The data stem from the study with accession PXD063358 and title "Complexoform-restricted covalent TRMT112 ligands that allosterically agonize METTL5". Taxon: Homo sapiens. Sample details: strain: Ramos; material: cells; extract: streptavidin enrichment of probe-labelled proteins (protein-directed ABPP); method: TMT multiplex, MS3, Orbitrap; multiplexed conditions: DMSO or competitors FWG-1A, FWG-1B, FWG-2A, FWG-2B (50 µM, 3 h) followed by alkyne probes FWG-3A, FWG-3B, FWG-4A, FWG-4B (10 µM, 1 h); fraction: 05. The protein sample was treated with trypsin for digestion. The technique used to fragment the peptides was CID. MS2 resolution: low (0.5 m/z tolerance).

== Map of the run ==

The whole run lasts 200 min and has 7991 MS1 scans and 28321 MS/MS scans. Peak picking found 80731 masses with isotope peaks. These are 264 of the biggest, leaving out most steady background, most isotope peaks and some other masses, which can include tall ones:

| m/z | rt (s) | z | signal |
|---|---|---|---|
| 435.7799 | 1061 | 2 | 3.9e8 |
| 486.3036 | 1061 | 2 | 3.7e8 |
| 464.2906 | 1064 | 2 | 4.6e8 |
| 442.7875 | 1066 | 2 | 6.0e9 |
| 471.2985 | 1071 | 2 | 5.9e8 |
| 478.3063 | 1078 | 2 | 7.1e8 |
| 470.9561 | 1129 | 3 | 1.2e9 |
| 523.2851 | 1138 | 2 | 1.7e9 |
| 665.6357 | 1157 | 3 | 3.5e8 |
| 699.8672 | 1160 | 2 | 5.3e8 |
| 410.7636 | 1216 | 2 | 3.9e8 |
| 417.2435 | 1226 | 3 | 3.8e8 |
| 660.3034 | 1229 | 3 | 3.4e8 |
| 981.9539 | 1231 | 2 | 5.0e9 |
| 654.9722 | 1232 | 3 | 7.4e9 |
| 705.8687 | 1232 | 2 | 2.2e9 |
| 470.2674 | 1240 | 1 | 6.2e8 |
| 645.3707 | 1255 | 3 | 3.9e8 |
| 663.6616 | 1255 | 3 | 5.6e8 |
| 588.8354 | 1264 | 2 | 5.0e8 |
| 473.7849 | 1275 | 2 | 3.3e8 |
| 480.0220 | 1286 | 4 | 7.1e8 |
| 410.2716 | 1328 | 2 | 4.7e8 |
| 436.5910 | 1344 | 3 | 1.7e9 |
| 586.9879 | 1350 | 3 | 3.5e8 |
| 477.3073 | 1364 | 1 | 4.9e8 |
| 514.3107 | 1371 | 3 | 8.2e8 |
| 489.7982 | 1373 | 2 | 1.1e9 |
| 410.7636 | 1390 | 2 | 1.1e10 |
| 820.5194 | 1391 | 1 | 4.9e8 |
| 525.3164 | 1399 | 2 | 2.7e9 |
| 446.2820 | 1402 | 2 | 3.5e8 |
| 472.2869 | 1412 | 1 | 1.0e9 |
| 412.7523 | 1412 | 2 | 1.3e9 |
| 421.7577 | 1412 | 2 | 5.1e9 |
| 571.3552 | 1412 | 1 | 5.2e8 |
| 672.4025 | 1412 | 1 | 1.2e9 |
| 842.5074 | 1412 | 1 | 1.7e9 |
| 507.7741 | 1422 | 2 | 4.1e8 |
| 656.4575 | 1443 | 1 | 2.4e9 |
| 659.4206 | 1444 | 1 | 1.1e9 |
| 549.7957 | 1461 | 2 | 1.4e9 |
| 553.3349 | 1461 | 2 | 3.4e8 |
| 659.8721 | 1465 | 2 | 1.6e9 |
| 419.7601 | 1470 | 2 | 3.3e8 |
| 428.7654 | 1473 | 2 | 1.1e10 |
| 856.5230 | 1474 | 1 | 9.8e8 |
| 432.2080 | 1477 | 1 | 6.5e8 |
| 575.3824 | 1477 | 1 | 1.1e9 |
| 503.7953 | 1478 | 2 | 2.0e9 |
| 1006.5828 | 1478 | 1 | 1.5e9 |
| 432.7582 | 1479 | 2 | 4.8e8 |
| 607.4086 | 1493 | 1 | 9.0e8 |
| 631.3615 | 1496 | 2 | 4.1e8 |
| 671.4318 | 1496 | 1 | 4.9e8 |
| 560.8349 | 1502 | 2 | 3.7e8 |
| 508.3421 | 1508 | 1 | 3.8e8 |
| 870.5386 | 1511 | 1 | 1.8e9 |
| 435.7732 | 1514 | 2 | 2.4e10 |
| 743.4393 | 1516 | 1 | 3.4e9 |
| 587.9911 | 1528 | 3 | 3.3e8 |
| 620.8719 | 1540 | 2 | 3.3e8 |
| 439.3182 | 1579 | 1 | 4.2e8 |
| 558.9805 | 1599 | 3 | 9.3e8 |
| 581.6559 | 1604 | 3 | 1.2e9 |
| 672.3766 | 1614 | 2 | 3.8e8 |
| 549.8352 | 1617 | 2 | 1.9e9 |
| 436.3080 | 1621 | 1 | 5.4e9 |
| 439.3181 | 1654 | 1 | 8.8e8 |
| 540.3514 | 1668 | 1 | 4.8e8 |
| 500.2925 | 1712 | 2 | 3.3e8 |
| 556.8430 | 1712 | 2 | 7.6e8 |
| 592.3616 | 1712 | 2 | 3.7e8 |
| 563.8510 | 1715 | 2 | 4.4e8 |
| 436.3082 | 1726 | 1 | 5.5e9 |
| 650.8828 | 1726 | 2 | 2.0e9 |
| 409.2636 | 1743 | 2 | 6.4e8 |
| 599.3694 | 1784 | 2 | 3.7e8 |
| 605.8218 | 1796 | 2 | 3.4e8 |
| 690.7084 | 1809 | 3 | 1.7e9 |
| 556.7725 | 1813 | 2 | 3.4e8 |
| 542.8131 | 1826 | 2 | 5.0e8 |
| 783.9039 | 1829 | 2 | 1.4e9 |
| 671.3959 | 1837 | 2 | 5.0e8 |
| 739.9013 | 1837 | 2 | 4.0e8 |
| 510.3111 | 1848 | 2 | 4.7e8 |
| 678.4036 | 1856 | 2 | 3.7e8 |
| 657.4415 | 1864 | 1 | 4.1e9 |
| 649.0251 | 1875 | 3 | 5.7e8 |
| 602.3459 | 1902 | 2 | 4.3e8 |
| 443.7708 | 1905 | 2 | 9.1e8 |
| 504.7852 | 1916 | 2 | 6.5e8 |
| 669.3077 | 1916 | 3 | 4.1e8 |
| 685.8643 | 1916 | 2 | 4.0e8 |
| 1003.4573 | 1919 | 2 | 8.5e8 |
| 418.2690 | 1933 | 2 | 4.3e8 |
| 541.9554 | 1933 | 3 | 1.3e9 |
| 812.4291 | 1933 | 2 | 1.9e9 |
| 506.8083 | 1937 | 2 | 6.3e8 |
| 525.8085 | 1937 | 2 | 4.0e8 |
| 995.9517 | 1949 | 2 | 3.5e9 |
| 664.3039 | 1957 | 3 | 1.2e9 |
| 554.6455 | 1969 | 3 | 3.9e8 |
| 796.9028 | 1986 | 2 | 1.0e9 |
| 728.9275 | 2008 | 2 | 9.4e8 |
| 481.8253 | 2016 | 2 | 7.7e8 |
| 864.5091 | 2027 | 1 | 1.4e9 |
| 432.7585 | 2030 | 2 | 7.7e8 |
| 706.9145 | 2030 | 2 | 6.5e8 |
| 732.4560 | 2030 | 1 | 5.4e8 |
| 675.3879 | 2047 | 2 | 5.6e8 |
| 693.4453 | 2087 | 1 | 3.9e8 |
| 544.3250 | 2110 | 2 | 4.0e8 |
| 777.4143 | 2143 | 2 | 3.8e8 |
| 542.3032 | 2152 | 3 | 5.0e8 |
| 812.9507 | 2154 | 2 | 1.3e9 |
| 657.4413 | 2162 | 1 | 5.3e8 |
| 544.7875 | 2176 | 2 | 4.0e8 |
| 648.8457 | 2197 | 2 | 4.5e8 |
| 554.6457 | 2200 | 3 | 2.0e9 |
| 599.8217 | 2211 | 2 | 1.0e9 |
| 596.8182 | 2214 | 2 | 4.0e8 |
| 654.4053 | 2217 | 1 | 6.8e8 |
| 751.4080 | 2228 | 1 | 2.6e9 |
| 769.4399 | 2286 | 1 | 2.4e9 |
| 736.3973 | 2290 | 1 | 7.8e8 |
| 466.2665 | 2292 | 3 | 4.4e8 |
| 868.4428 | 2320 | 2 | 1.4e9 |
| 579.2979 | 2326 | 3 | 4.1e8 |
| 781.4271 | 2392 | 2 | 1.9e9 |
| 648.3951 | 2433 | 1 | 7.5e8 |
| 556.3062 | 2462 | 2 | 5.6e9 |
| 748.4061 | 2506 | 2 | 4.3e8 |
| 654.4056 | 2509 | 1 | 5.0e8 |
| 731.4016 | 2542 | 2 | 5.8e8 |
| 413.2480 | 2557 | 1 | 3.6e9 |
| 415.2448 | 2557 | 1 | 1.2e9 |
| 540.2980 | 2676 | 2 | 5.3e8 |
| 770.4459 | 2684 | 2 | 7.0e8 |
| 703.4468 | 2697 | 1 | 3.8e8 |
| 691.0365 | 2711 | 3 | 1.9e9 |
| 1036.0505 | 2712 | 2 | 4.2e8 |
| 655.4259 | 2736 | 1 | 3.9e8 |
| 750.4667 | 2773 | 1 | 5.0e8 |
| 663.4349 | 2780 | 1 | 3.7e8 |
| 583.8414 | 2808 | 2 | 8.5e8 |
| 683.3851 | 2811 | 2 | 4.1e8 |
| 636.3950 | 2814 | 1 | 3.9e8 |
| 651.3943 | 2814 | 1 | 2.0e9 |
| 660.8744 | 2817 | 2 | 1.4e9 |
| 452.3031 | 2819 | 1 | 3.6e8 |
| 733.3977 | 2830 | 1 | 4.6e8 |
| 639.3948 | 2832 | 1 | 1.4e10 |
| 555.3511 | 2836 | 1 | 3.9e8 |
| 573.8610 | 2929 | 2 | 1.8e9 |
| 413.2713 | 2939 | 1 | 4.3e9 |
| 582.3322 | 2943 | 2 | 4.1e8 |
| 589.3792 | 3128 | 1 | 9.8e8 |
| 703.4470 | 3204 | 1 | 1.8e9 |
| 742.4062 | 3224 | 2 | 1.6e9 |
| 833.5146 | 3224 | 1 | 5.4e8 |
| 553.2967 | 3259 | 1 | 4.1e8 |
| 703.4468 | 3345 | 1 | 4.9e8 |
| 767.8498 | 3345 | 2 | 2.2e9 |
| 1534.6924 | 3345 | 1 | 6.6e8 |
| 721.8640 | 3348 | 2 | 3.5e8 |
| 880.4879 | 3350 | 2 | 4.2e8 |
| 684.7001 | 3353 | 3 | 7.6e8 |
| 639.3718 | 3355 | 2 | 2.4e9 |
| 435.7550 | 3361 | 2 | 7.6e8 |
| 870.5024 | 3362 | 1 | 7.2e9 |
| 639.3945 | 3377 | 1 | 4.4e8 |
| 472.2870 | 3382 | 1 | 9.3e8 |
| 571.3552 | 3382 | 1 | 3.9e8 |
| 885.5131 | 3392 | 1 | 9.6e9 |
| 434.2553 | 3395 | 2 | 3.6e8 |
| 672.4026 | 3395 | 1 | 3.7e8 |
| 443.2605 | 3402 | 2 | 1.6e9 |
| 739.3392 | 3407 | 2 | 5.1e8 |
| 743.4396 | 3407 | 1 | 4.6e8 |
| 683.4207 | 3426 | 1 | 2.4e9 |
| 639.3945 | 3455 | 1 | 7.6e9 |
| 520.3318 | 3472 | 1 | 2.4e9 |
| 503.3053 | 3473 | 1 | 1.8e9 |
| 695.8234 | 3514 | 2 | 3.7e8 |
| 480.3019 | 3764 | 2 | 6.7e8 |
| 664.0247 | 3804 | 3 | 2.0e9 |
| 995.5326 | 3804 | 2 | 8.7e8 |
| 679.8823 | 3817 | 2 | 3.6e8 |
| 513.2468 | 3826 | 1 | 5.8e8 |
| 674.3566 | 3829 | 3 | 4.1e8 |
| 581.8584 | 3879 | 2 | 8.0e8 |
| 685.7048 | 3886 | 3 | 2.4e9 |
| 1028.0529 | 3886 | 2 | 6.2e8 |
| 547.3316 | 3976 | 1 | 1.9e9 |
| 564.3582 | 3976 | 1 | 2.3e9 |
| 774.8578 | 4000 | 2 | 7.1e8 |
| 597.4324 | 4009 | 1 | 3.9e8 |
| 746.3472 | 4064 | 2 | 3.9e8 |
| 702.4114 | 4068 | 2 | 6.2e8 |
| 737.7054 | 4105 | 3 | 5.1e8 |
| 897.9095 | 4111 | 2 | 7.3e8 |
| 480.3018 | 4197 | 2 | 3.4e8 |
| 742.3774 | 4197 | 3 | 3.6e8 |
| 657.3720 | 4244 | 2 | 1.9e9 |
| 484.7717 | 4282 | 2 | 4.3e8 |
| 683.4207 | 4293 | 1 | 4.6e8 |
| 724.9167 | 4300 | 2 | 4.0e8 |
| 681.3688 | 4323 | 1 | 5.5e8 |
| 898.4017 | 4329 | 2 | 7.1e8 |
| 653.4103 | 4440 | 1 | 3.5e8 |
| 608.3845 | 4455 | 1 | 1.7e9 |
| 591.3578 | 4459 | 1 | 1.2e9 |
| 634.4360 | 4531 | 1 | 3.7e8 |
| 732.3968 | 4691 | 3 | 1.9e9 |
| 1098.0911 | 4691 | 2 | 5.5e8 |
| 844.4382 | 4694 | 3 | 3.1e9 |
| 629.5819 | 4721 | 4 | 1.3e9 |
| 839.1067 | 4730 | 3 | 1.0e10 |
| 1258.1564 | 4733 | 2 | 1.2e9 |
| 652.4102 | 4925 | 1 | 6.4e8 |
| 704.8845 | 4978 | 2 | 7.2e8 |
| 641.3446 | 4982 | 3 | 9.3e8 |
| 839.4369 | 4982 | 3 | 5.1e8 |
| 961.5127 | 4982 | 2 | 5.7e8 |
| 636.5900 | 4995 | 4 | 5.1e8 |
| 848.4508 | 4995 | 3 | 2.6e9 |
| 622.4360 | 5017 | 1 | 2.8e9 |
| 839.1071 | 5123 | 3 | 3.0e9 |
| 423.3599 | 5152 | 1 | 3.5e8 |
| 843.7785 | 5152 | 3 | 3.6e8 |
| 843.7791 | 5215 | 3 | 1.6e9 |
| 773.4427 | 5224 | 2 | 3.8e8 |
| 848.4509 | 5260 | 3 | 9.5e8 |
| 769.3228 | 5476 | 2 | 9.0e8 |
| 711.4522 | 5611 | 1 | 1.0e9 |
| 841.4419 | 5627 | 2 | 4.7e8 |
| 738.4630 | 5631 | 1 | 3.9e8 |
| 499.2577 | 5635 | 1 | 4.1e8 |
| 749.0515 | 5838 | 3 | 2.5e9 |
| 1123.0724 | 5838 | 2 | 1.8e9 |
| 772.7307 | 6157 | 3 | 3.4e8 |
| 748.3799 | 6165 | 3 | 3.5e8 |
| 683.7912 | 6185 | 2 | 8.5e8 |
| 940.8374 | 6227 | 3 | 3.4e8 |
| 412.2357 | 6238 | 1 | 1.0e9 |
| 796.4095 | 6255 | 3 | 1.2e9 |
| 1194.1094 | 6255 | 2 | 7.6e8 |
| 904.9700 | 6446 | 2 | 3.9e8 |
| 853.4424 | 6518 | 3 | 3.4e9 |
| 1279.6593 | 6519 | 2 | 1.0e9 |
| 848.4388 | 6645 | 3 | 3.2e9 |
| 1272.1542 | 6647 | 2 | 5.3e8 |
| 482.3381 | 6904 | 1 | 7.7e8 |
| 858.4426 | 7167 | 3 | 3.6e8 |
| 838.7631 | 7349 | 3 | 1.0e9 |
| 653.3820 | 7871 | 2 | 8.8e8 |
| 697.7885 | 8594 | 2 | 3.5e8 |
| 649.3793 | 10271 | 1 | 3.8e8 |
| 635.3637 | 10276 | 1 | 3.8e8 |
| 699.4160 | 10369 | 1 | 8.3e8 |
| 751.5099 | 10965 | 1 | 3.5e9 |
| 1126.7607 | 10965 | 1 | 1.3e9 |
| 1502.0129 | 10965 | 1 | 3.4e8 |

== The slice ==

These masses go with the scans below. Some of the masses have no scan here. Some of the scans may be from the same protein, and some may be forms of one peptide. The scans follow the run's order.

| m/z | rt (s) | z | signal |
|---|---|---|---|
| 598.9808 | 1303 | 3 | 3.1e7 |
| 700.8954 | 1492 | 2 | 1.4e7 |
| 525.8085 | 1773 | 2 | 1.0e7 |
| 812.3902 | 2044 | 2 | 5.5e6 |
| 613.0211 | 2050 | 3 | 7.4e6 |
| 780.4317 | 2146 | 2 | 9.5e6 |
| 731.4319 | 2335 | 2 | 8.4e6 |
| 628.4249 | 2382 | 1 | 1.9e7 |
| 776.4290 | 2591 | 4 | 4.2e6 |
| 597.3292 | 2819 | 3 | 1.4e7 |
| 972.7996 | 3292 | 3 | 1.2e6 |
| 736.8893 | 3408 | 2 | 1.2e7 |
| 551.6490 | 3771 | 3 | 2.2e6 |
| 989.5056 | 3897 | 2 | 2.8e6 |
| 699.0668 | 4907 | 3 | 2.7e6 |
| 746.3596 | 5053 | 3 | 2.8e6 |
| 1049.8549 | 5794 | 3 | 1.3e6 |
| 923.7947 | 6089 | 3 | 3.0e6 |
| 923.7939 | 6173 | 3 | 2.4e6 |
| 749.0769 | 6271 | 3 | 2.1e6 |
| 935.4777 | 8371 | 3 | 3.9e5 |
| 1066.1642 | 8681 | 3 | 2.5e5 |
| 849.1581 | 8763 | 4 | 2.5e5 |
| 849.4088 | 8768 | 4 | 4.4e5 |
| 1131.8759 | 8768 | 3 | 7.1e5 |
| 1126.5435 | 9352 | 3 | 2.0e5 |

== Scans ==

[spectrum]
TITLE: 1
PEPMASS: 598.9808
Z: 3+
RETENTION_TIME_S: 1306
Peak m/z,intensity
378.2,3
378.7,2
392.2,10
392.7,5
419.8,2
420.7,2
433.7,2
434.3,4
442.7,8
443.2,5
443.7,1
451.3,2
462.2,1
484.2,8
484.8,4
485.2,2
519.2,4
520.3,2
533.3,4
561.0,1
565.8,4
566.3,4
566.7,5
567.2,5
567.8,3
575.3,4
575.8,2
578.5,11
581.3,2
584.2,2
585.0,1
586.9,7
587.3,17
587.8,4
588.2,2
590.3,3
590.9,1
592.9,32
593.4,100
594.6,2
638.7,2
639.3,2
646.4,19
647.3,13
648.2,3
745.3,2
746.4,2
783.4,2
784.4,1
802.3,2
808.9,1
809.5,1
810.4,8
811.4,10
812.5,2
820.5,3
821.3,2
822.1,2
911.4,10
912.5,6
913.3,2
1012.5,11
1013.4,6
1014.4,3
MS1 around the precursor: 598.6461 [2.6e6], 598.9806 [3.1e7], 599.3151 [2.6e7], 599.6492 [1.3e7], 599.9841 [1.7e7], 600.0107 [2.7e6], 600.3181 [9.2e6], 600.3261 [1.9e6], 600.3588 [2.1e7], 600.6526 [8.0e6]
Candidate: [TMTpro]-EVLHTTYQSQER
Confidence: 99%
Annotated peaks: {"y4": 519.2, "y5": 647.3, "y6": 810.4, "y7": 911.4, "y8": 1012.5, "b1": 434.3, "b2": 533.3, "b3": 646.4, "b4": 783.4, "b4 2+": 392.2, "b11 2+": 811.4, "parent-H2O 3+": 593.4, "y5 isotope": 648.2, "y7 isotope": 912.5, "y8 isotope": 1013.4}

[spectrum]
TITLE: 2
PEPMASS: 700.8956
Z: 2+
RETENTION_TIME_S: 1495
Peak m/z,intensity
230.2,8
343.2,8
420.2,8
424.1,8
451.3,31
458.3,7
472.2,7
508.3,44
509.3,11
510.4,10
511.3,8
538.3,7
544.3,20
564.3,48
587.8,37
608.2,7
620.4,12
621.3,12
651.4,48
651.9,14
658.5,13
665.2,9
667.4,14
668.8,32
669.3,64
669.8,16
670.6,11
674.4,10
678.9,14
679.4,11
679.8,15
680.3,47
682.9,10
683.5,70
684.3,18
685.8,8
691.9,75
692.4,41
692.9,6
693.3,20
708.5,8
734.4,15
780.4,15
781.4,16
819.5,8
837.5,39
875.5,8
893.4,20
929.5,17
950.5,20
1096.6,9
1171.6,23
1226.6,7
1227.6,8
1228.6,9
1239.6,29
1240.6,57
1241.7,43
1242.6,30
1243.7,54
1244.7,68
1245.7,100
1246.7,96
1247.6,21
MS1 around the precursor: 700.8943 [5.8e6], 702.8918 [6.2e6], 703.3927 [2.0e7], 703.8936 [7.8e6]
Candidate: [TMTpro]-GSDESIGK[TMTpro]
Confidence: 99%
Annotated peaks: {"y1": 451.3, "y2": 508.3, "y3": 621.3, "y4": 708.5, "y5": 837.5, "b3": 564.3, "b4": 693.3, "b5": 780.4, "b6": 893.4, "b7": 950.5, "y5-H2O": 819.5, "b6-H2O": 875.5, "parent-H2O 2+": 691.9, "y2 isotope": 509.3}

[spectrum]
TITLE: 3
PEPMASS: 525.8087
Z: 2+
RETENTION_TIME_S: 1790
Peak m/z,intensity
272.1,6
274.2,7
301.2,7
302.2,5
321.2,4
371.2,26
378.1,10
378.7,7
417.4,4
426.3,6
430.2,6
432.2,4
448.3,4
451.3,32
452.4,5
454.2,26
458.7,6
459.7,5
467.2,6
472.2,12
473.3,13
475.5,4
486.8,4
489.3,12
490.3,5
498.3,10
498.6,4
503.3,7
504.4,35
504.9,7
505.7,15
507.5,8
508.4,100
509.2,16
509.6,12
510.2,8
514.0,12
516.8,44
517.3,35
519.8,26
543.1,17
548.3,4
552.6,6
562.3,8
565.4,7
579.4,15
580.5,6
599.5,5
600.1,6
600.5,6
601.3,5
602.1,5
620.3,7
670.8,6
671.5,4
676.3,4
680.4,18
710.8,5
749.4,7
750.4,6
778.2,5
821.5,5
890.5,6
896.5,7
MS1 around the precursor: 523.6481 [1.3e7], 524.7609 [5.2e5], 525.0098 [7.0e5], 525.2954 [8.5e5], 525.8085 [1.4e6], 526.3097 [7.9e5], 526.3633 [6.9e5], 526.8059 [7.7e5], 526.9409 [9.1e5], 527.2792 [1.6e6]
Candidate: [Acetyl]-SAAVTAGK[TMTpro]
Confidence: 98%
Annotated peaks: {"y1": 451.3, "y2": 508.4, "y3": 579.4, "y4": 680.4, "b3": 272.1, "b4": 371.2, "b5": 472.2, "b6": 543.1, "y3-NH3": 562.3, "b5-H2O": 454.2, "parent-H2O 2+": 516.8, "y1 isotope": 452.4, "y2 isotope": 509.2, "y3 isotope": 580.5}

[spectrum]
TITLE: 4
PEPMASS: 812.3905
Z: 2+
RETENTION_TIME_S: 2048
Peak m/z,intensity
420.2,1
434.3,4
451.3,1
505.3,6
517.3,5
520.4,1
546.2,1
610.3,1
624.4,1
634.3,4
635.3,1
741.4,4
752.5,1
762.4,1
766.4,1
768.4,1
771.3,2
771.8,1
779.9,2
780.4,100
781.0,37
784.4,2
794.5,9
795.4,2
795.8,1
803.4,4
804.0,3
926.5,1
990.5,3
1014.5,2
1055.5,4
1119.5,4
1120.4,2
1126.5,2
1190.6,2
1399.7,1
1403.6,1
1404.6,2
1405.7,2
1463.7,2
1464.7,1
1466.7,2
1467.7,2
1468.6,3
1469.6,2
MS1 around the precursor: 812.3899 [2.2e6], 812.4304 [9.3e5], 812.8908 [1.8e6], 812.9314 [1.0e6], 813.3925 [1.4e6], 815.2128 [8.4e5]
Candidate: [TMTpro]-EAPPWENSSM[Oxidation]R
Confidence: 90%
Annotated peaks: {"y9": 1119.5, "y10": 1190.6, "b1": 434.3, "b2": 505.3, "parent-H2O 2+": 803.4, "y9 isotope": 1120.4}

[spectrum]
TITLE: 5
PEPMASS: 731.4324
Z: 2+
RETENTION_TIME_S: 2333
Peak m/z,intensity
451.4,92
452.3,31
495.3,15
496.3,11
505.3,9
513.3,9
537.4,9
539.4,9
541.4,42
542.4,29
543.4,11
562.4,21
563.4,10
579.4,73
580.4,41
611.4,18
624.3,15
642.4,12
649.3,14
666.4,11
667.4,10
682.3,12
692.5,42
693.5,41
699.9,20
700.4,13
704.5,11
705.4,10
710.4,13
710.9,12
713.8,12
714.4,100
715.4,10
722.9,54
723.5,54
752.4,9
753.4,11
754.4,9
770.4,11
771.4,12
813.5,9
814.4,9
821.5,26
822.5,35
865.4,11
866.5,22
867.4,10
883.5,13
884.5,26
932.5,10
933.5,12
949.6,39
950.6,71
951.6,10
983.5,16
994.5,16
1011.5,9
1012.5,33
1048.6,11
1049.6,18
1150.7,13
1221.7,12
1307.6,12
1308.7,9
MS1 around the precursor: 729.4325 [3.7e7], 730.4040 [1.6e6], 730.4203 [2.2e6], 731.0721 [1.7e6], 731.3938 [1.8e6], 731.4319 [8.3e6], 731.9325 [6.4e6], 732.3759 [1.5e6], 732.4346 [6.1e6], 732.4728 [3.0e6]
Candidate: LQATVQELQK[TMTpro]
Confidence: 98%
Annotated peaks: {"y1": 451.4, "y2": 579.4, "y3": 692.5, "y4": 821.5, "y5": 949.6, "y6": 1048.6, "b5": 513.3, "b7": 770.4, "b8": 883.5, "b9": 1011.5, "b5-H2O": 495.3, "b6-NH3": 624.3, "b7-H2O": 752.4, "b7-NH3": 753.4, "b8-H2O": 865.4, "b8-NH3": 866.5, "b9-NH3": 994.5, "parent-H2O 2+": 722.9, "y1 isotope": 452.3, "b8-NH3 isotope": 867.4}

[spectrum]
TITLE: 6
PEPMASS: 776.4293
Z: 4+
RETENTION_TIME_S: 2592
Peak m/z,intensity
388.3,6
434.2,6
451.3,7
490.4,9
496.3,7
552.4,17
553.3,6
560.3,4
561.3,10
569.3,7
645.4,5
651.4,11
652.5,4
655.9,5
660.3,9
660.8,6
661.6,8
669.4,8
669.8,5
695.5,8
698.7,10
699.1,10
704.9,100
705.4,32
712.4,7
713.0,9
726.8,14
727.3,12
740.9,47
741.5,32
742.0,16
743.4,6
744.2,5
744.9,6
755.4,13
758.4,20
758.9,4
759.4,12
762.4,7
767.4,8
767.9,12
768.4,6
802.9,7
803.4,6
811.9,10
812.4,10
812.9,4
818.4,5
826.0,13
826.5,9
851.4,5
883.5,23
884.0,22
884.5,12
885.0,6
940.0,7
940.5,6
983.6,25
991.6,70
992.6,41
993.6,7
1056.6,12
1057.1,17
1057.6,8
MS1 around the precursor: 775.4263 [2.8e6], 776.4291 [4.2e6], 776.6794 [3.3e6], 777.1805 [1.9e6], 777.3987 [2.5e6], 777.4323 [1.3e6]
Candidate: ESK[TMTpro]EEETSIDVAGK[TMTpro]PNEVTK[TMTpro]
Confidence: 99%
Annotated peaks: {"y1": 451.3, "y2": 552.4, "y3": 651.4, "y6": 991.6, "y8 2+": 740.9, "y10 2+": 826.0, "y11 2+": 883.5, "y12 2+": 940.0, "y13 2+": 983.6, "b10 2+": 726.8, "b12 2+": 811.9, "b14 2+": 1057.1, "b14 3+": 704.9, "y2 isotope": 553.3, "y3 isotope": 652.5, "y6 isotope": 992.6}

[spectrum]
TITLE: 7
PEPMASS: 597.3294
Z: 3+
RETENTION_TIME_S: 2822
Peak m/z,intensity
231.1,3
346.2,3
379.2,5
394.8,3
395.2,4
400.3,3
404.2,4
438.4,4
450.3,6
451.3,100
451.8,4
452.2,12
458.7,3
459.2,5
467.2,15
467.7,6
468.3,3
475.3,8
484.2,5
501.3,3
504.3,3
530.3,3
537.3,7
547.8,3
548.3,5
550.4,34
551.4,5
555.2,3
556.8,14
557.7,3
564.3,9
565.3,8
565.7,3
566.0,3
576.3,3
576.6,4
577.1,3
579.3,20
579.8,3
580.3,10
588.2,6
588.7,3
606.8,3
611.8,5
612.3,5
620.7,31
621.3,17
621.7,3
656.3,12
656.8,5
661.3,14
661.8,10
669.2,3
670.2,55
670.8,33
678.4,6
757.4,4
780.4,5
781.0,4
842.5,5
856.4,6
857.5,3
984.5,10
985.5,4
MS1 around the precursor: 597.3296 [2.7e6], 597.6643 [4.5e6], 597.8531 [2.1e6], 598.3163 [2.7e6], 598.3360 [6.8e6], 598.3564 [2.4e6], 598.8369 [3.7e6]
Candidate: TEDIHLFQQQVK[TMTpro]
Confidence: 99%
Annotated peaks: {"y1": 451.3, "y2": 550.4, "y3": 678.4, "y10 2+": 780.4, "b2": 231.1, "b4": 459.2, "b7": 856.4, "b8": 984.5, "b9 2+": 556.8, "b10 2+": 620.7, "b11 2+": 670.2, "b5-NH3": 579.3, "b11-H2O 2+": 661.3, "y2 isotope": 551.4, "b7 isotope": 857.5, "b8 isotope": 985.5}

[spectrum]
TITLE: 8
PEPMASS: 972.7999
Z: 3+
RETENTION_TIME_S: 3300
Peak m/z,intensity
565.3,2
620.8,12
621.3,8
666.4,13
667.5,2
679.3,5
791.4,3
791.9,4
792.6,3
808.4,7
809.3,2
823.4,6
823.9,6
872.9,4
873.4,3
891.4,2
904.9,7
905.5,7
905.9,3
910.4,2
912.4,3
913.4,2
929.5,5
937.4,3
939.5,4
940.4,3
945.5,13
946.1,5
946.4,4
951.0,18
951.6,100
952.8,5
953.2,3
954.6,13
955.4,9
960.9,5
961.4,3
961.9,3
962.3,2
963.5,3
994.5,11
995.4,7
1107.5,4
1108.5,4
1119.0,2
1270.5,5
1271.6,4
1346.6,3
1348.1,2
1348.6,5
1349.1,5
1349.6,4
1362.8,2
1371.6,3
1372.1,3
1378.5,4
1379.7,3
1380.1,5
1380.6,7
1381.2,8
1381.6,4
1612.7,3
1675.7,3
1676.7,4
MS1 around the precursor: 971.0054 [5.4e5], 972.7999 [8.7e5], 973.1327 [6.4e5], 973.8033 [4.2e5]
Candidate: [TMTpro]-SK[TMTpro]TEADM[Oxidation]EEYIWENSSSER selected as M+1
Confidence: 99%
Annotated peaks: {"y5": 565.3, "y6": 679.3, "y7": 808.4, "y8": 994.5, "y9": 1107.5, "y10": 1270.5, "y13": 1675.7, "b6 2+": 620.8, "y7-NH3": 791.4, "y7 isotope": 809.3, "y8 isotope": 995.4, "y10 isotope": 1271.6}

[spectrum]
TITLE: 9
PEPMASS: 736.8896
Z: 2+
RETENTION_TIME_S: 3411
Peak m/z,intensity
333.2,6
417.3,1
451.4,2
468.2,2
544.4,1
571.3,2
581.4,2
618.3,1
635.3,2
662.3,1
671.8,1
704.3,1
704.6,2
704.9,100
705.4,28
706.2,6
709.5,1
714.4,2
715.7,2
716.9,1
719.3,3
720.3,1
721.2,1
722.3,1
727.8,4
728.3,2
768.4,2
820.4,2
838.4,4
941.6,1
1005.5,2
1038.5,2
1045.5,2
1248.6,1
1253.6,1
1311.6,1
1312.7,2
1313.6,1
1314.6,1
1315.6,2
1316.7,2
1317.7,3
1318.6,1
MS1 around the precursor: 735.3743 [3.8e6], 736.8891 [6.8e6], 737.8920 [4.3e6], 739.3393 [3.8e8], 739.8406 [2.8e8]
Candidate: [TMTpro]-YIQEAEM[Oxidation]LR
Confidence: 90%
Annotated peaks: {"b2": 581.4, "b4": 838.4, "b6": 1038.5, "b4-H2O": 820.4, "parent-H2O 2+": 727.8}

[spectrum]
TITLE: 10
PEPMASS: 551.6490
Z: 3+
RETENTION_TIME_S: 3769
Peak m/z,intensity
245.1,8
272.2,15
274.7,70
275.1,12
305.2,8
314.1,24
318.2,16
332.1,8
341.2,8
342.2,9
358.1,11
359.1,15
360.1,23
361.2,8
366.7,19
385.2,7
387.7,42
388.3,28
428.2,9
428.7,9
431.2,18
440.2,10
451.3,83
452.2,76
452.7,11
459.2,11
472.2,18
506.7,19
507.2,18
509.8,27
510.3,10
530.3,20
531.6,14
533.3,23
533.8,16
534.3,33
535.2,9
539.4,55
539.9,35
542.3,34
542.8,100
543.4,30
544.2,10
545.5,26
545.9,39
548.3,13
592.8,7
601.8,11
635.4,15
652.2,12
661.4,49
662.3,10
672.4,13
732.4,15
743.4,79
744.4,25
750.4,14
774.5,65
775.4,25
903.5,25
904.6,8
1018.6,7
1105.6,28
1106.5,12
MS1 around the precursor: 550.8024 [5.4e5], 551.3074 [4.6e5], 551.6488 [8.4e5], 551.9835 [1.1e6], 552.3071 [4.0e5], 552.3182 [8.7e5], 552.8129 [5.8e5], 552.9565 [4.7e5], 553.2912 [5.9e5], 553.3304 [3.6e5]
Candidate: [TMTpro]-AGDLLEDSPK[TMTpro]
Confidence: 99%
Annotated peaks: {"y1": 451.3, "y3": 635.4, "y4": 750.4, "y5 2+": 440.2, "b4": 661.4, "b5": 774.5, "b5 2+": 387.7, "b6": 903.5, "b7": 1018.6, "b7 2+": 509.8, "y4-H2O": 732.4, "b9-H2O 2+": 592.8, "y2 2+ or b3 2+": 274.7, "b3-H2O or y2-H2O": 530.3, "b3 or y2": 548.3, "b9 2+ or y8-H2O 2+": 601.8, "b8 or y7": 1105.6, "parent-H2O 3+": 545.9, "b4 isotope": 662.3, "b5 isotope": 775.4, "b6 isotope": 904.6}

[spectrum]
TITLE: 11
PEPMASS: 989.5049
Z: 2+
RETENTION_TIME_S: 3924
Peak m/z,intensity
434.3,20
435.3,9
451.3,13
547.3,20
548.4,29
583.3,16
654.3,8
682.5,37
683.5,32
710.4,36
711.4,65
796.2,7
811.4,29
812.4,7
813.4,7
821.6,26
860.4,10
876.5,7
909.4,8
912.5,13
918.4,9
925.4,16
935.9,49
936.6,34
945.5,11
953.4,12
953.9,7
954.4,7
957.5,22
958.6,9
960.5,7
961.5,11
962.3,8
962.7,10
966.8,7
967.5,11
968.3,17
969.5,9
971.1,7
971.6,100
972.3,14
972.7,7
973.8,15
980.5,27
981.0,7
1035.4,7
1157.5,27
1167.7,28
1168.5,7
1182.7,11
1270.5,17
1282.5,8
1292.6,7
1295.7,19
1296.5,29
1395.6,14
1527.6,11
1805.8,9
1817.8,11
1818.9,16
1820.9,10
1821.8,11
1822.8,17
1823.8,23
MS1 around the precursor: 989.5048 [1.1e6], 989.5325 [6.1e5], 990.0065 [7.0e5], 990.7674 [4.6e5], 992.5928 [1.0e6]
Candidate: [TMTpro]-YDLDAC[Carbamidomethyl]DIQEK[TMTpro]
Confidence: 99%
Annotated peaks: {"y1": 451.3, "y4": 821.6, "y5": 936.6, "y7": 1167.7, "y8": 1282.5, "y9": 1395.6, "b2": 583.3, "b4": 811.4, "b7": 1157.5, "b8": 1270.5, "b10": 1527.6, "y1-NH3": 434.3, "parent-H2O 2+": 980.5, "b4 isotope": 812.4, "y7 isotope": 1168.5}

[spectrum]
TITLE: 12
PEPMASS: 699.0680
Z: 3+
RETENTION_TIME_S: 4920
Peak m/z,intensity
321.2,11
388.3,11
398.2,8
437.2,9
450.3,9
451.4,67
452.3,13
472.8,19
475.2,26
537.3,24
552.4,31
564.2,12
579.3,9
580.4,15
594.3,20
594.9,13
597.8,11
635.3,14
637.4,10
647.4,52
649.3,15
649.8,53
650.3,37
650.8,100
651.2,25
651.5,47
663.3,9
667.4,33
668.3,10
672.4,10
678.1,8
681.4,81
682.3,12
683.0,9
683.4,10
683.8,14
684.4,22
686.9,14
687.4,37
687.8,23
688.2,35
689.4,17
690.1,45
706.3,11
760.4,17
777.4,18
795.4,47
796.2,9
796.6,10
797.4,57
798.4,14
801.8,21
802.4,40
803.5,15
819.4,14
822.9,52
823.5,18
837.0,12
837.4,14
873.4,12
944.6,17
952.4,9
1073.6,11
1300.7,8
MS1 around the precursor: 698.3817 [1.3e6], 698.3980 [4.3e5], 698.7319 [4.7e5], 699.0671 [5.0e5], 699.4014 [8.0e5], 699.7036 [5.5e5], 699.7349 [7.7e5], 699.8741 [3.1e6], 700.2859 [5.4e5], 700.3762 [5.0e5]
Candidate: [TMTpro]-QVEVLAENIQDTK[TMTpro]
Confidence: 99%
Annotated peaks: {"y1": 451.4, "y2": 552.4, "y3": 667.4, "y4": 795.4, "y4 2+": 398.2, "b4": 760.4, "b5": 873.4, "b6": 944.6, "b6 2+": 472.8, "b7": 1073.6, "b7 2+": 537.3, "b8 2+": 594.3, "b9": 1300.7, "b9 2+": 650.8, "b12 2+": 822.9, "y3-H2O": 649.3, "y4-H2O": 777.4, "y1 isotope": 452.3, "y4 isotope": 796.2}

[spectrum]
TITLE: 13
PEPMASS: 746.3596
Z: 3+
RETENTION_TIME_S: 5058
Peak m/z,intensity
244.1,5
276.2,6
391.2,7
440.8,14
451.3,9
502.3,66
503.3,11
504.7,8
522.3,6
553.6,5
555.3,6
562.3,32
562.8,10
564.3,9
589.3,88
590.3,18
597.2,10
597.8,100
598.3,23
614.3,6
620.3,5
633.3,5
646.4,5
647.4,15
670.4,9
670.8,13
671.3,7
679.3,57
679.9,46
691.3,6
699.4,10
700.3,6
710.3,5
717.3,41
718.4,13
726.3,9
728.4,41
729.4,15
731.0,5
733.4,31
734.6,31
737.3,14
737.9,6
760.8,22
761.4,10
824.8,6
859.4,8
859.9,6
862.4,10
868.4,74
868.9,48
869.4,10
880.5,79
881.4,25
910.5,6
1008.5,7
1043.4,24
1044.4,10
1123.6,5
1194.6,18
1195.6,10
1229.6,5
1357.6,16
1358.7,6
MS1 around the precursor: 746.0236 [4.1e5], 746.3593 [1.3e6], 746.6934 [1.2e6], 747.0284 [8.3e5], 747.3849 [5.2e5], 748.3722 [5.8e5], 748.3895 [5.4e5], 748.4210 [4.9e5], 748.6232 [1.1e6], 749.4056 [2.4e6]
Candidate: [TMTpro]-AEDLFQDAYYQSPETR
Confidence: 99%
Annotated peaks: {"y2": 276.2, "y4": 502.3, "y5": 589.3, "y6": 717.3, "y8": 1043.4, "y8 2+": 522.3, "y10": 1229.6, "b3": 620.3, "b4": 733.4, "b6": 1008.5, "b6 2+": 504.7, "b7": 1123.6, "b7 2+": 562.3, "b8": 1194.6, "b8 2+": 597.8, "b10 2+": 760.8, "b11 2+": 824.8, "b12 2+": 868.4, "y6-H2O": 699.4, "b12-H2O 2+": 859.4, "y7 2+ or b5 2+": 440.8, "b9-H2O 2+ or y11-H2O 2+": 670.4, "y11 2+ or b9 2+": 679.3, "b5-H2O or y7-H2O": 862.4, "y7 or b5": 880.5, "y11 or b9": 1357.6, "y4 isotope": 503.3, "y5 isotope": 590.3, "y6 isotope": 718.4, "y8 isotope": 1044.4, "b8 isotope": 1195.6}

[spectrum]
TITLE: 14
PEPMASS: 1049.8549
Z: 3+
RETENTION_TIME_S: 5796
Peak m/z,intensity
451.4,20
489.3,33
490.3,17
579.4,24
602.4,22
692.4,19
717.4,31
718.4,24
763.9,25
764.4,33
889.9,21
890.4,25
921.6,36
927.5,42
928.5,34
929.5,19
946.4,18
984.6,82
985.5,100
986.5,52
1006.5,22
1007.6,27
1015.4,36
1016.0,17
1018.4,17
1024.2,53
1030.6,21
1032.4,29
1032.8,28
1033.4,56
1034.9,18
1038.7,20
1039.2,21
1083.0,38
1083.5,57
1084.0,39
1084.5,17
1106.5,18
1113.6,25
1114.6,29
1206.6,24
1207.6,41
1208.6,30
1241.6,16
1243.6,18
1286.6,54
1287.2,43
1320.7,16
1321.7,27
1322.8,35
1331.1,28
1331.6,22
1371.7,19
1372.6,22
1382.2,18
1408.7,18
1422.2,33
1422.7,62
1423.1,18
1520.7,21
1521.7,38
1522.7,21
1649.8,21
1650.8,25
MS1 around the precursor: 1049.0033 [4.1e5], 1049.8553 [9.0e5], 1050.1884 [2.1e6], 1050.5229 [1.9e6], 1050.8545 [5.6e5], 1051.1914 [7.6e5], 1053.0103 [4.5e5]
Candidate: [TMTpro]-SIQMNQAENSLQEEQEGPLDLTVNR
Confidence: 99%
Annotated peaks: {"y4": 489.3, "y5": 602.4, "y6": 717.4, "y8": 927.5, "y9": 984.6, "y10": 1113.6, "y11": 1241.6, "b4": 764.4, "b6": 1006.5, "b8": 1206.6, "b9": 1320.7, "b11": 1520.7, "b13 2+": 889.9, "b15 2+": 1018.4, "b16 2+": 1083.0, "b22-H2O 2+": 1371.7}

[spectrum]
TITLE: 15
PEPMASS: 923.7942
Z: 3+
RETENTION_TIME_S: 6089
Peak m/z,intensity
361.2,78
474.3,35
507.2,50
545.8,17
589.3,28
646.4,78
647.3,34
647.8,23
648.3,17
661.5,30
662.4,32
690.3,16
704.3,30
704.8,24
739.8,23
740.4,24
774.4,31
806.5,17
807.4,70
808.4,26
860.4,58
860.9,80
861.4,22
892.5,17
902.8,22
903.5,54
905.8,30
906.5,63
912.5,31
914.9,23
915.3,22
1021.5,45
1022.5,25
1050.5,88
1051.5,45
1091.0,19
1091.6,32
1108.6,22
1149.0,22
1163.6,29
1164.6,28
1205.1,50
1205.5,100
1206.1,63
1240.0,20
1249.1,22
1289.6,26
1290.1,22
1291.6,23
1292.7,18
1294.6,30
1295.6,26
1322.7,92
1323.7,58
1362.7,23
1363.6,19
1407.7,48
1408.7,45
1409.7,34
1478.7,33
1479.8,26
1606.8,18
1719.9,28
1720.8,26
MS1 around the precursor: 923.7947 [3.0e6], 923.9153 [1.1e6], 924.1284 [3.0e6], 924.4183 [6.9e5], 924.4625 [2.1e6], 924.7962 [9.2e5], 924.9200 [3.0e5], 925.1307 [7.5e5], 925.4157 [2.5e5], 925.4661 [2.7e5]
Candidate: [TMTpro]-GADC[Carbamidomethyl]VLTSGEIAQIM[Oxidation]EQGDLSVR
Confidence: 99%
Annotated peaks: {"y3": 361.2, "y4": 474.3, "y5": 589.3, "y6": 646.4, "y7": 774.4, "y8": 903.5, "y9": 1050.5, "y10": 1163.6, "y11": 1291.6, "y12": 1362.7, "b5": 807.4, "b7": 1021.5, "b8": 1108.6, "b10": 1294.6, "b10 2+": 647.8, "b11": 1407.7, "b11 2+": 704.3, "b12": 1478.7, "b12 2+": 740.4, "b13": 1606.8, "b14": 1719.9, "b14 2+": 860.9, "b18 2+": 1091.0, "b19 2+": 1149.0, "b20 2+": 1205.5, "b21 2+": 1249.1, "b4-H2O": 690.3, "a6": 892.5, "b21-H2O 2+ or b21-NH3 2+": 1240.0, "b22-H2O 2+ or b22-NH3 2+": 1289.6, "y6 isotope": 647.3, "b5 isotope": 808.4, "b7 isotope": 1022.5, "y9 isotope": 1051.5, "y11 isotope": 1292.7, "b10 isotope": 1295.6, "y12 isotope": 1363.6, "b11 isotope": 1408.7, "b12 isotope": 1479.8, "b14 isotope": 1720.8}

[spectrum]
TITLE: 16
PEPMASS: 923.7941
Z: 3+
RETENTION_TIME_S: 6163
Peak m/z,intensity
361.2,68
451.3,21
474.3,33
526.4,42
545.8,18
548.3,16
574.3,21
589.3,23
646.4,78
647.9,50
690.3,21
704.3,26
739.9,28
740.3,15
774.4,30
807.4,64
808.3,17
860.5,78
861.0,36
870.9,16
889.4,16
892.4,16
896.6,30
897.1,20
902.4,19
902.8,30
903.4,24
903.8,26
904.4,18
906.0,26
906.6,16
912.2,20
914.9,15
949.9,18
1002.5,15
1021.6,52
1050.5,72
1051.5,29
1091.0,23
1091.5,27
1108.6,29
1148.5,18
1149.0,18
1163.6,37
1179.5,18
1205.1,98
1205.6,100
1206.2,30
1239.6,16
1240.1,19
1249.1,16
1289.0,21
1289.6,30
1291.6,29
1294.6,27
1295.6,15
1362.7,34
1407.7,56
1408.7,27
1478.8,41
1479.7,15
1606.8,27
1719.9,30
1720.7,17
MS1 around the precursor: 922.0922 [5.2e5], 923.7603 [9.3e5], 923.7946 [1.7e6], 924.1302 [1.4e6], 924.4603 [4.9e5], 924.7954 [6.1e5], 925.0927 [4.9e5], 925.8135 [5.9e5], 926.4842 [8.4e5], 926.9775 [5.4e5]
The same precursor as scan 15. The peaks in common include that scan's y5, y6, y7, y8, y9, y10, y11 and y12.
Candidate: [TMTpro]-GADC[Carbamidomethyl]VLTSGEIAQIM[Oxidation]EQGDLSVR
Confidence: 99%
Annotated peaks: {"y3": 361.2, "y4": 474.3, "y5": 589.3, "y6": 646.4, "y7": 774.4, "y8": 903.4, "y9": 1050.5, "y10": 1163.6, "y11": 1291.6, "y12": 1362.7, "b3": 548.3, "b5": 807.4, "b7": 1021.6, "b8": 1108.6, "b10": 1294.6, "b10 2+": 647.9, "b11": 1407.7, "b11 2+": 704.3, "b12": 1478.8, "b12 2+": 739.9, "b13": 1606.8, "b14": 1719.9, "b14 2+": 860.5, "b18 2+": 1091.0, "b19 2+": 1149.0, "b20 2+": 1205.6, "b4-H2O": 690.3, "b6-H2O": 902.4, "b21-H2O 2+": 1239.6, "b5 isotope": 808.3, "y9 isotope": 1051.5, "b10 isotope": 1295.6, "b11 isotope": 1408.7, "b12 isotope": 1479.7, "b14 isotope": 1720.7}

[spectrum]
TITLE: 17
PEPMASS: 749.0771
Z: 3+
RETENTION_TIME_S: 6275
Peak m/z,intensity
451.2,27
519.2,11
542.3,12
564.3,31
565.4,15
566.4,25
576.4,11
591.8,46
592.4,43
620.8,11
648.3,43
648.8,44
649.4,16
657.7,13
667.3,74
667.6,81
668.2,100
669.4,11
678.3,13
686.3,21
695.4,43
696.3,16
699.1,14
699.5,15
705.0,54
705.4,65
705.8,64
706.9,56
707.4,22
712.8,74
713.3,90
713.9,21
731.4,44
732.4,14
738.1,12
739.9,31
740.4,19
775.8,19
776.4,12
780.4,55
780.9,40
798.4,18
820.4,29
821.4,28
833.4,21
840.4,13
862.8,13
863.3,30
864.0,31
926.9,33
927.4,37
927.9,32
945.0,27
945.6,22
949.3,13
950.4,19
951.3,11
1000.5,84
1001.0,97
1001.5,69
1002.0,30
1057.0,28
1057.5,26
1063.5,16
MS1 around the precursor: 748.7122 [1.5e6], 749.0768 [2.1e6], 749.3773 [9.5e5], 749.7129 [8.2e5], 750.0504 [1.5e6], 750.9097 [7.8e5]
Candidate: DAAVDTLFGDLK[TMTpro]EDK[TMTpro]
Confidence: 99%
Annotated peaks: {"y1": 451.2, "y2": 566.4, "y3": 695.4, "y7 2+": 707.4, "y8 2+": 780.4, "y11 2+": 945.0, "b7": 686.3, "b8": 833.4, "b12 2+": 775.8, "b13 2+": 840.4, "y3-NH3 or y6 2+": 678.3, "y3 isotope": 696.3}

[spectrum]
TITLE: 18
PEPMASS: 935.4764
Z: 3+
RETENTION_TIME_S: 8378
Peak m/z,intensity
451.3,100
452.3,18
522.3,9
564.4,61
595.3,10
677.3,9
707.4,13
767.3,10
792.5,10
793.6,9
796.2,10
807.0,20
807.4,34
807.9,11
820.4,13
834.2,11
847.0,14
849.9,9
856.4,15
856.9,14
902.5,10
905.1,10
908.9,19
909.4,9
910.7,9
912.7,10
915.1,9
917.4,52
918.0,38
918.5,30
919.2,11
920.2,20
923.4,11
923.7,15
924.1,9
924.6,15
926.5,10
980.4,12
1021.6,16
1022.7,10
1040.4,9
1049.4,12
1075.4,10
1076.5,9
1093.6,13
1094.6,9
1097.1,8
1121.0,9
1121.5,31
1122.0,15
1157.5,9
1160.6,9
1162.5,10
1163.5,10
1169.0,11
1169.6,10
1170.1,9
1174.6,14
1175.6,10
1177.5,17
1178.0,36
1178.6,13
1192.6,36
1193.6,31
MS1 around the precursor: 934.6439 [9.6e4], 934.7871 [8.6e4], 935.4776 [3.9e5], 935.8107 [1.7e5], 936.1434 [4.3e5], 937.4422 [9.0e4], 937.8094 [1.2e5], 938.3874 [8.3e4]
Candidate: SSTLFNNESLVYEDIANDDLLK[TMTpro]
Confidence: 90%
Annotated peaks: {"y1": 451.3, "y2": 564.4, "y4": 792.5, "y6": 1021.6, "y11 2+": 807.4, "b9": 980.4, "b10": 1093.6, "b11": 1192.6, "b20 2+": 1121.5, "b21 2+": 1178.0, "b11-H2O": 1174.6, "b15 2+ or y12 2+": 856.9, "y1 isotope": 452.3, "y6 isotope": 1022.7, "b10 isotope": 1094.6, "b11-H2O isotope": 1175.6, "b11 isotope": 1193.6}

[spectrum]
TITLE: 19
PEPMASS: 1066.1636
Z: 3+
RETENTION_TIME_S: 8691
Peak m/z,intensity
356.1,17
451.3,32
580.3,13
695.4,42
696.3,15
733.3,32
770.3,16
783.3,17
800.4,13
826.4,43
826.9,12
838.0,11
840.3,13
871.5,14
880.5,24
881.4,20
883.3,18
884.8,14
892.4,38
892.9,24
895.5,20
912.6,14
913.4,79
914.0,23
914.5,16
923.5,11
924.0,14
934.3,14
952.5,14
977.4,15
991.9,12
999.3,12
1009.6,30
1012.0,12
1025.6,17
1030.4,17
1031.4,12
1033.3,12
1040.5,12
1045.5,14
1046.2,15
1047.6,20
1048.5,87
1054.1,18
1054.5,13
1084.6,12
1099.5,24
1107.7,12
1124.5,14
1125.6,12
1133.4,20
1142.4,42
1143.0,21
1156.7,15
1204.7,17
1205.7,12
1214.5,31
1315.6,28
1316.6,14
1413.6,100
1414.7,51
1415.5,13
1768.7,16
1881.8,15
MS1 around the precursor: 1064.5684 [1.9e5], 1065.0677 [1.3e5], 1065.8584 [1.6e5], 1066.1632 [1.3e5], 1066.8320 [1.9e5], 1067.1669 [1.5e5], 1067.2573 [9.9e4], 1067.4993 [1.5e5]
Candidate: [TMTpro]-DLSLFEDC[Carbamidomethyl]EPEELTDWSMDEK[TMTpro]
Confidence: 99%
Annotated peaks: {"y1": 451.3, "y2": 580.3, "y3": 695.4, "y4": 826.4, "y5": 913.4, "y6": 1099.5, "y7": 1214.5, "y8": 1315.6, "y12 2+": 892.4, "b4": 733.3, "b5": 880.5, "b6": 1009.6, "b7": 1124.5, "b9": 1413.6, "b12": 1768.7, "b12 2+": 884.8, "b13": 1881.8, "b14 2+": 991.9, "b16 2+": 1142.4, "y5-H2O": 895.5, "y10-H2O 2+": 770.3, "b15-H2O 2+": 1040.5, "y3 isotope": 696.3, "b7 isotope": 1125.6, "y8 isotope": 1316.6, "b9 isotope": 1414.7}

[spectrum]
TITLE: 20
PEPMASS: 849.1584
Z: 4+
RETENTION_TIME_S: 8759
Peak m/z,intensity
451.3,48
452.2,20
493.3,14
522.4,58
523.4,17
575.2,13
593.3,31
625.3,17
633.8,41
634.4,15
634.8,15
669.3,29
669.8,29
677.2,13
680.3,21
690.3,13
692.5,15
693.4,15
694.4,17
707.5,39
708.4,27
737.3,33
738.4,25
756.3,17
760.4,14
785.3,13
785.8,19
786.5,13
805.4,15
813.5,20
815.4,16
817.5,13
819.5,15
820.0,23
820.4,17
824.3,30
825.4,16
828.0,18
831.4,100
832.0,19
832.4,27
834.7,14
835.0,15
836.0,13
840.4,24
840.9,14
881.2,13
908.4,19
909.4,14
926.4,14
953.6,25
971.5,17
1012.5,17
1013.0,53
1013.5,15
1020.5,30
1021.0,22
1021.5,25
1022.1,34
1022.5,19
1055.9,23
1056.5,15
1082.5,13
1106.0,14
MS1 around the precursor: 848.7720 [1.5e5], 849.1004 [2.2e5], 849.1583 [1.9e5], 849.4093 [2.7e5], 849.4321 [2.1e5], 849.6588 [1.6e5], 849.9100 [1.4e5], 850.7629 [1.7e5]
Candidate: [TMTpro]-DVSSFLETTADVEEITGEGLTASGSGDVM[Oxidation]R
Confidence: 90%
Annotated peaks: {"y5": 593.3, "y6": 680.3, "y7": 737.3, "y8": 824.3, "b5": 840.4, "b7": 1082.5, "y5-H2O": 575.2, "b6 or y19-H2O 2+": 953.6, "y8 isotope": 825.4}

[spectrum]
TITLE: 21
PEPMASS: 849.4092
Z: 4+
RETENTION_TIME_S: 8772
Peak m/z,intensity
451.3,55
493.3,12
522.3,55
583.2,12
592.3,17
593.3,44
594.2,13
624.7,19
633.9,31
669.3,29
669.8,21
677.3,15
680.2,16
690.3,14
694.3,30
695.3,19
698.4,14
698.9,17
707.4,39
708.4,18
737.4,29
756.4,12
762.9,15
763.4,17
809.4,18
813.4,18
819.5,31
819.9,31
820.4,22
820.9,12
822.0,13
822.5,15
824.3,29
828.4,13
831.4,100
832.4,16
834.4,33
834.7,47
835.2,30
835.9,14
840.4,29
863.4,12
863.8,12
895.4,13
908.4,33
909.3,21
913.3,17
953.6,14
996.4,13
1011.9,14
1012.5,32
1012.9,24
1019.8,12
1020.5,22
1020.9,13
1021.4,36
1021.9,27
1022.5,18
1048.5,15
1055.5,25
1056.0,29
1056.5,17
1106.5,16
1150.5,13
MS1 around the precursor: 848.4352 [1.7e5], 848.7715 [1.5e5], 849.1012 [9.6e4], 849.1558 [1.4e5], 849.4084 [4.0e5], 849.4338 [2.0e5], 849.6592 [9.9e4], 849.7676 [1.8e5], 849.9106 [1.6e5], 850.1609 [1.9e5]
Candidate: [TMTpro]-DVSSFLETTADVEEITGEGLTASGSGDVM[Oxidation]R selected as M+1
Confidence: 90%
Annotated peaks: {"y5": 593.3, "y6": 680.2, "y7": 737.4, "y8": 824.3, "y9": 895.4, "y10": 996.4, "y21 2+": 1055.5, "b5": 840.4, "b6": 953.6, "b16 2+": 1021.4, "b5-H2O": 822.5, "b16-H2O 2+": 1012.5, "y5 isotope": 594.2}

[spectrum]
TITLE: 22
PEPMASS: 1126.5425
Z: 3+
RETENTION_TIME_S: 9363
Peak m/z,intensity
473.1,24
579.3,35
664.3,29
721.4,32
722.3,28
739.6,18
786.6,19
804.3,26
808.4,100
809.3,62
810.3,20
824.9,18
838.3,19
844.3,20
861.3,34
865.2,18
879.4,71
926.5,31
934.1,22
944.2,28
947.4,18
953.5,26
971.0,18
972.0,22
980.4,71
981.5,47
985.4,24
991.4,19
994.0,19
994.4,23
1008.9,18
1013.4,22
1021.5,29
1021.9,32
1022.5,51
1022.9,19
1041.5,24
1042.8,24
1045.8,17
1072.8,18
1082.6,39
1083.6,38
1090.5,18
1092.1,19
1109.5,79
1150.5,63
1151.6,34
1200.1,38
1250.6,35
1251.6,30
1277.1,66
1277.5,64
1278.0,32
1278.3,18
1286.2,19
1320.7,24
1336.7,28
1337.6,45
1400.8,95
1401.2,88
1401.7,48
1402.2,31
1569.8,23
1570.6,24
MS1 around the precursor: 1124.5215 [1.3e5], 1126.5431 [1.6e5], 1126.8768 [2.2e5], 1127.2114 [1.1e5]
Relative to scan 20, the neutral mass is about 16.00 Da lighter. Recurring here: scan 20's b7. Moved by the same mass: that scan's y6 to 664.3, y7 to 721.4, y8 to 808.4.
Candidate: [TMTpro]-DVSSFLETTADVEEITGEGLTASGSGDVMR
Confidence: 90%
Annotated peaks: {"y6": 664.3, "y7": 721.4, "y8": 808.4, "y9": 879.4, "y10": 980.4, "y12": 1150.5, "y14": 1336.7, "b6": 953.5, "b7": 1082.6, "b12": 1569.8, "b15 2+": 971.0, "b16 2+": 1021.9, "b21 2+": 1250.6, "b25 2+": 1401.2, "y8 isotope": 809.3, "y10 isotope": 981.5, "y12 isotope": 1151.6, "b12 isotope": 1570.6}

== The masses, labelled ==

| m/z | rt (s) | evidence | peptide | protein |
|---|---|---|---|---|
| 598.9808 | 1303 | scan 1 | [TMTpro]-EVLHTTYQSQER | NARF |
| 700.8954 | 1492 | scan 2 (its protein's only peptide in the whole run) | [TMTpro]-GSDESIGK[TMTpro] | NEDD1 (rests on one peptide) |
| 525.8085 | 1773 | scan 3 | [Acetyl]-SAAVTAGK[TMTpro] | PLK1 |
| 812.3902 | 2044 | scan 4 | [TMTpro]-EAPPWENSSM[Oxidation]R | GAK |
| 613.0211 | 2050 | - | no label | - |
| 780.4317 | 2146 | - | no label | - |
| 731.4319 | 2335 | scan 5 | LQATVQELQK[TMTpro] | CORO1A |
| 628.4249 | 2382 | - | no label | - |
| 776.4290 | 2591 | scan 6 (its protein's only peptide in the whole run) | ESK[TMTpro]EEETSIDVAGK[TMTpro]PNEVTK[TMTpro] | SLC16A1 (rests on one peptide) |
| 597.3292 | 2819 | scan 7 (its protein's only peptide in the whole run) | TEDIHLFQQQVK[TMTpro] | C3orf38 (rests on one peptide) |
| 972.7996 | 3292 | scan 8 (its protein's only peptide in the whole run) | [TMTpro]-SK[TMTpro]TEADM[Oxidation]EEYIWENSSSER selected as M+1 | MRPS35 (rests on one peptide) |
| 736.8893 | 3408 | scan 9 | [TMTpro]-YIQEAEM[Oxidation]LR | CSTF1 |
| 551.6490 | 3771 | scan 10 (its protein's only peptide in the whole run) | [TMTpro]-AGDLLEDSPK[TMTpro] | HDGF (rests on one peptide) |
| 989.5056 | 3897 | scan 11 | [TMTpro]-YDLDAC[Carbamidomethyl]DIQEK[TMTpro] | GAK |
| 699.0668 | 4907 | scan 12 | [TMTpro]-QVEVLAENIQDTK[TMTpro] | ATAD5 |
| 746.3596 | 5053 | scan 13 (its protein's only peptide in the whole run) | [TMTpro]-AEDLFQDAYYQSPETR | ASMTL (rests on one peptide) |
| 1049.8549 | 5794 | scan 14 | [TMTpro]-SIQMNQAENSLQEEQEGPLDLTVNR | LCORL |
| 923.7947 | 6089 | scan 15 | [TMTpro]-GADC[Carbamidomethyl]VLTSGEIAQIM[Oxidation]EQGDLSVR | NARF |
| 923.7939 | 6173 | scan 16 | [TMTpro]-GADC[Carbamidomethyl]VLTSGEIAQIM[Oxidation]EQGDLSVR | NARF |
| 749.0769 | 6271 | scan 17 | DAAVDTLFGDLK[TMTpro]EDK[TMTpro] | NARF |
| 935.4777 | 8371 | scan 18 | SSTLFNNESLVYEDIANDDLLK[TMTpro] | ATAD5 |
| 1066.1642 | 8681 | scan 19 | [TMTpro]-DLSLFEDC[Carbamidomethyl]EPEELTDWSMDEK[TMTpro] | LCORL |
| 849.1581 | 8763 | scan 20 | [TMTpro]-DVSSFLETTADVEEITGEGLTASGSGDVM[Oxidation]R | BAZ2A |
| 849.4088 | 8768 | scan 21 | [TMTpro]-DVSSFLETTADVEEITGEGLTASGSGDVM[Oxidation]R selected as M+1 | BAZ2A |
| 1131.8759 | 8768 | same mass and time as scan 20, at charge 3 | [TMTpro]-DVSSFLETTADVEEITGEGLTASGSGDVM[Oxidation]R | BAZ2A |
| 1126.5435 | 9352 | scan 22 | [TMTpro]-DVSSFLETTADVEEITGEGLTASGSGDVMR | BAZ2A |

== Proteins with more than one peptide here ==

- Scans 1, 15, 16 and 17: 3 peptides of Nuclear prelamin A recognition factor (NARF, Q9UHQ1). These scans cover residues 249-286 and 436-447 of its 456 residues.
- Scans 4 and 11: 2 peptides of Cyclin-G-associated kinase (GAK, O14976). These scans cover residues 686-696 and 718-728 of its 1311 residues.
- Scans 12 and 18: 2 peptides of ATPase family AAA domain-containing protein 5 (ATAD5, Q96QE3). These scans cover residues 164-176 and 530-551 of its 1844 residues.
- Scans 14 and 19: 2 peptides of Ligand-dependent nuclear receptor corepressor-like protein (LCORL, Q8N3X6). These scans cover residues 68-88 and 195-219 of its 602 residues.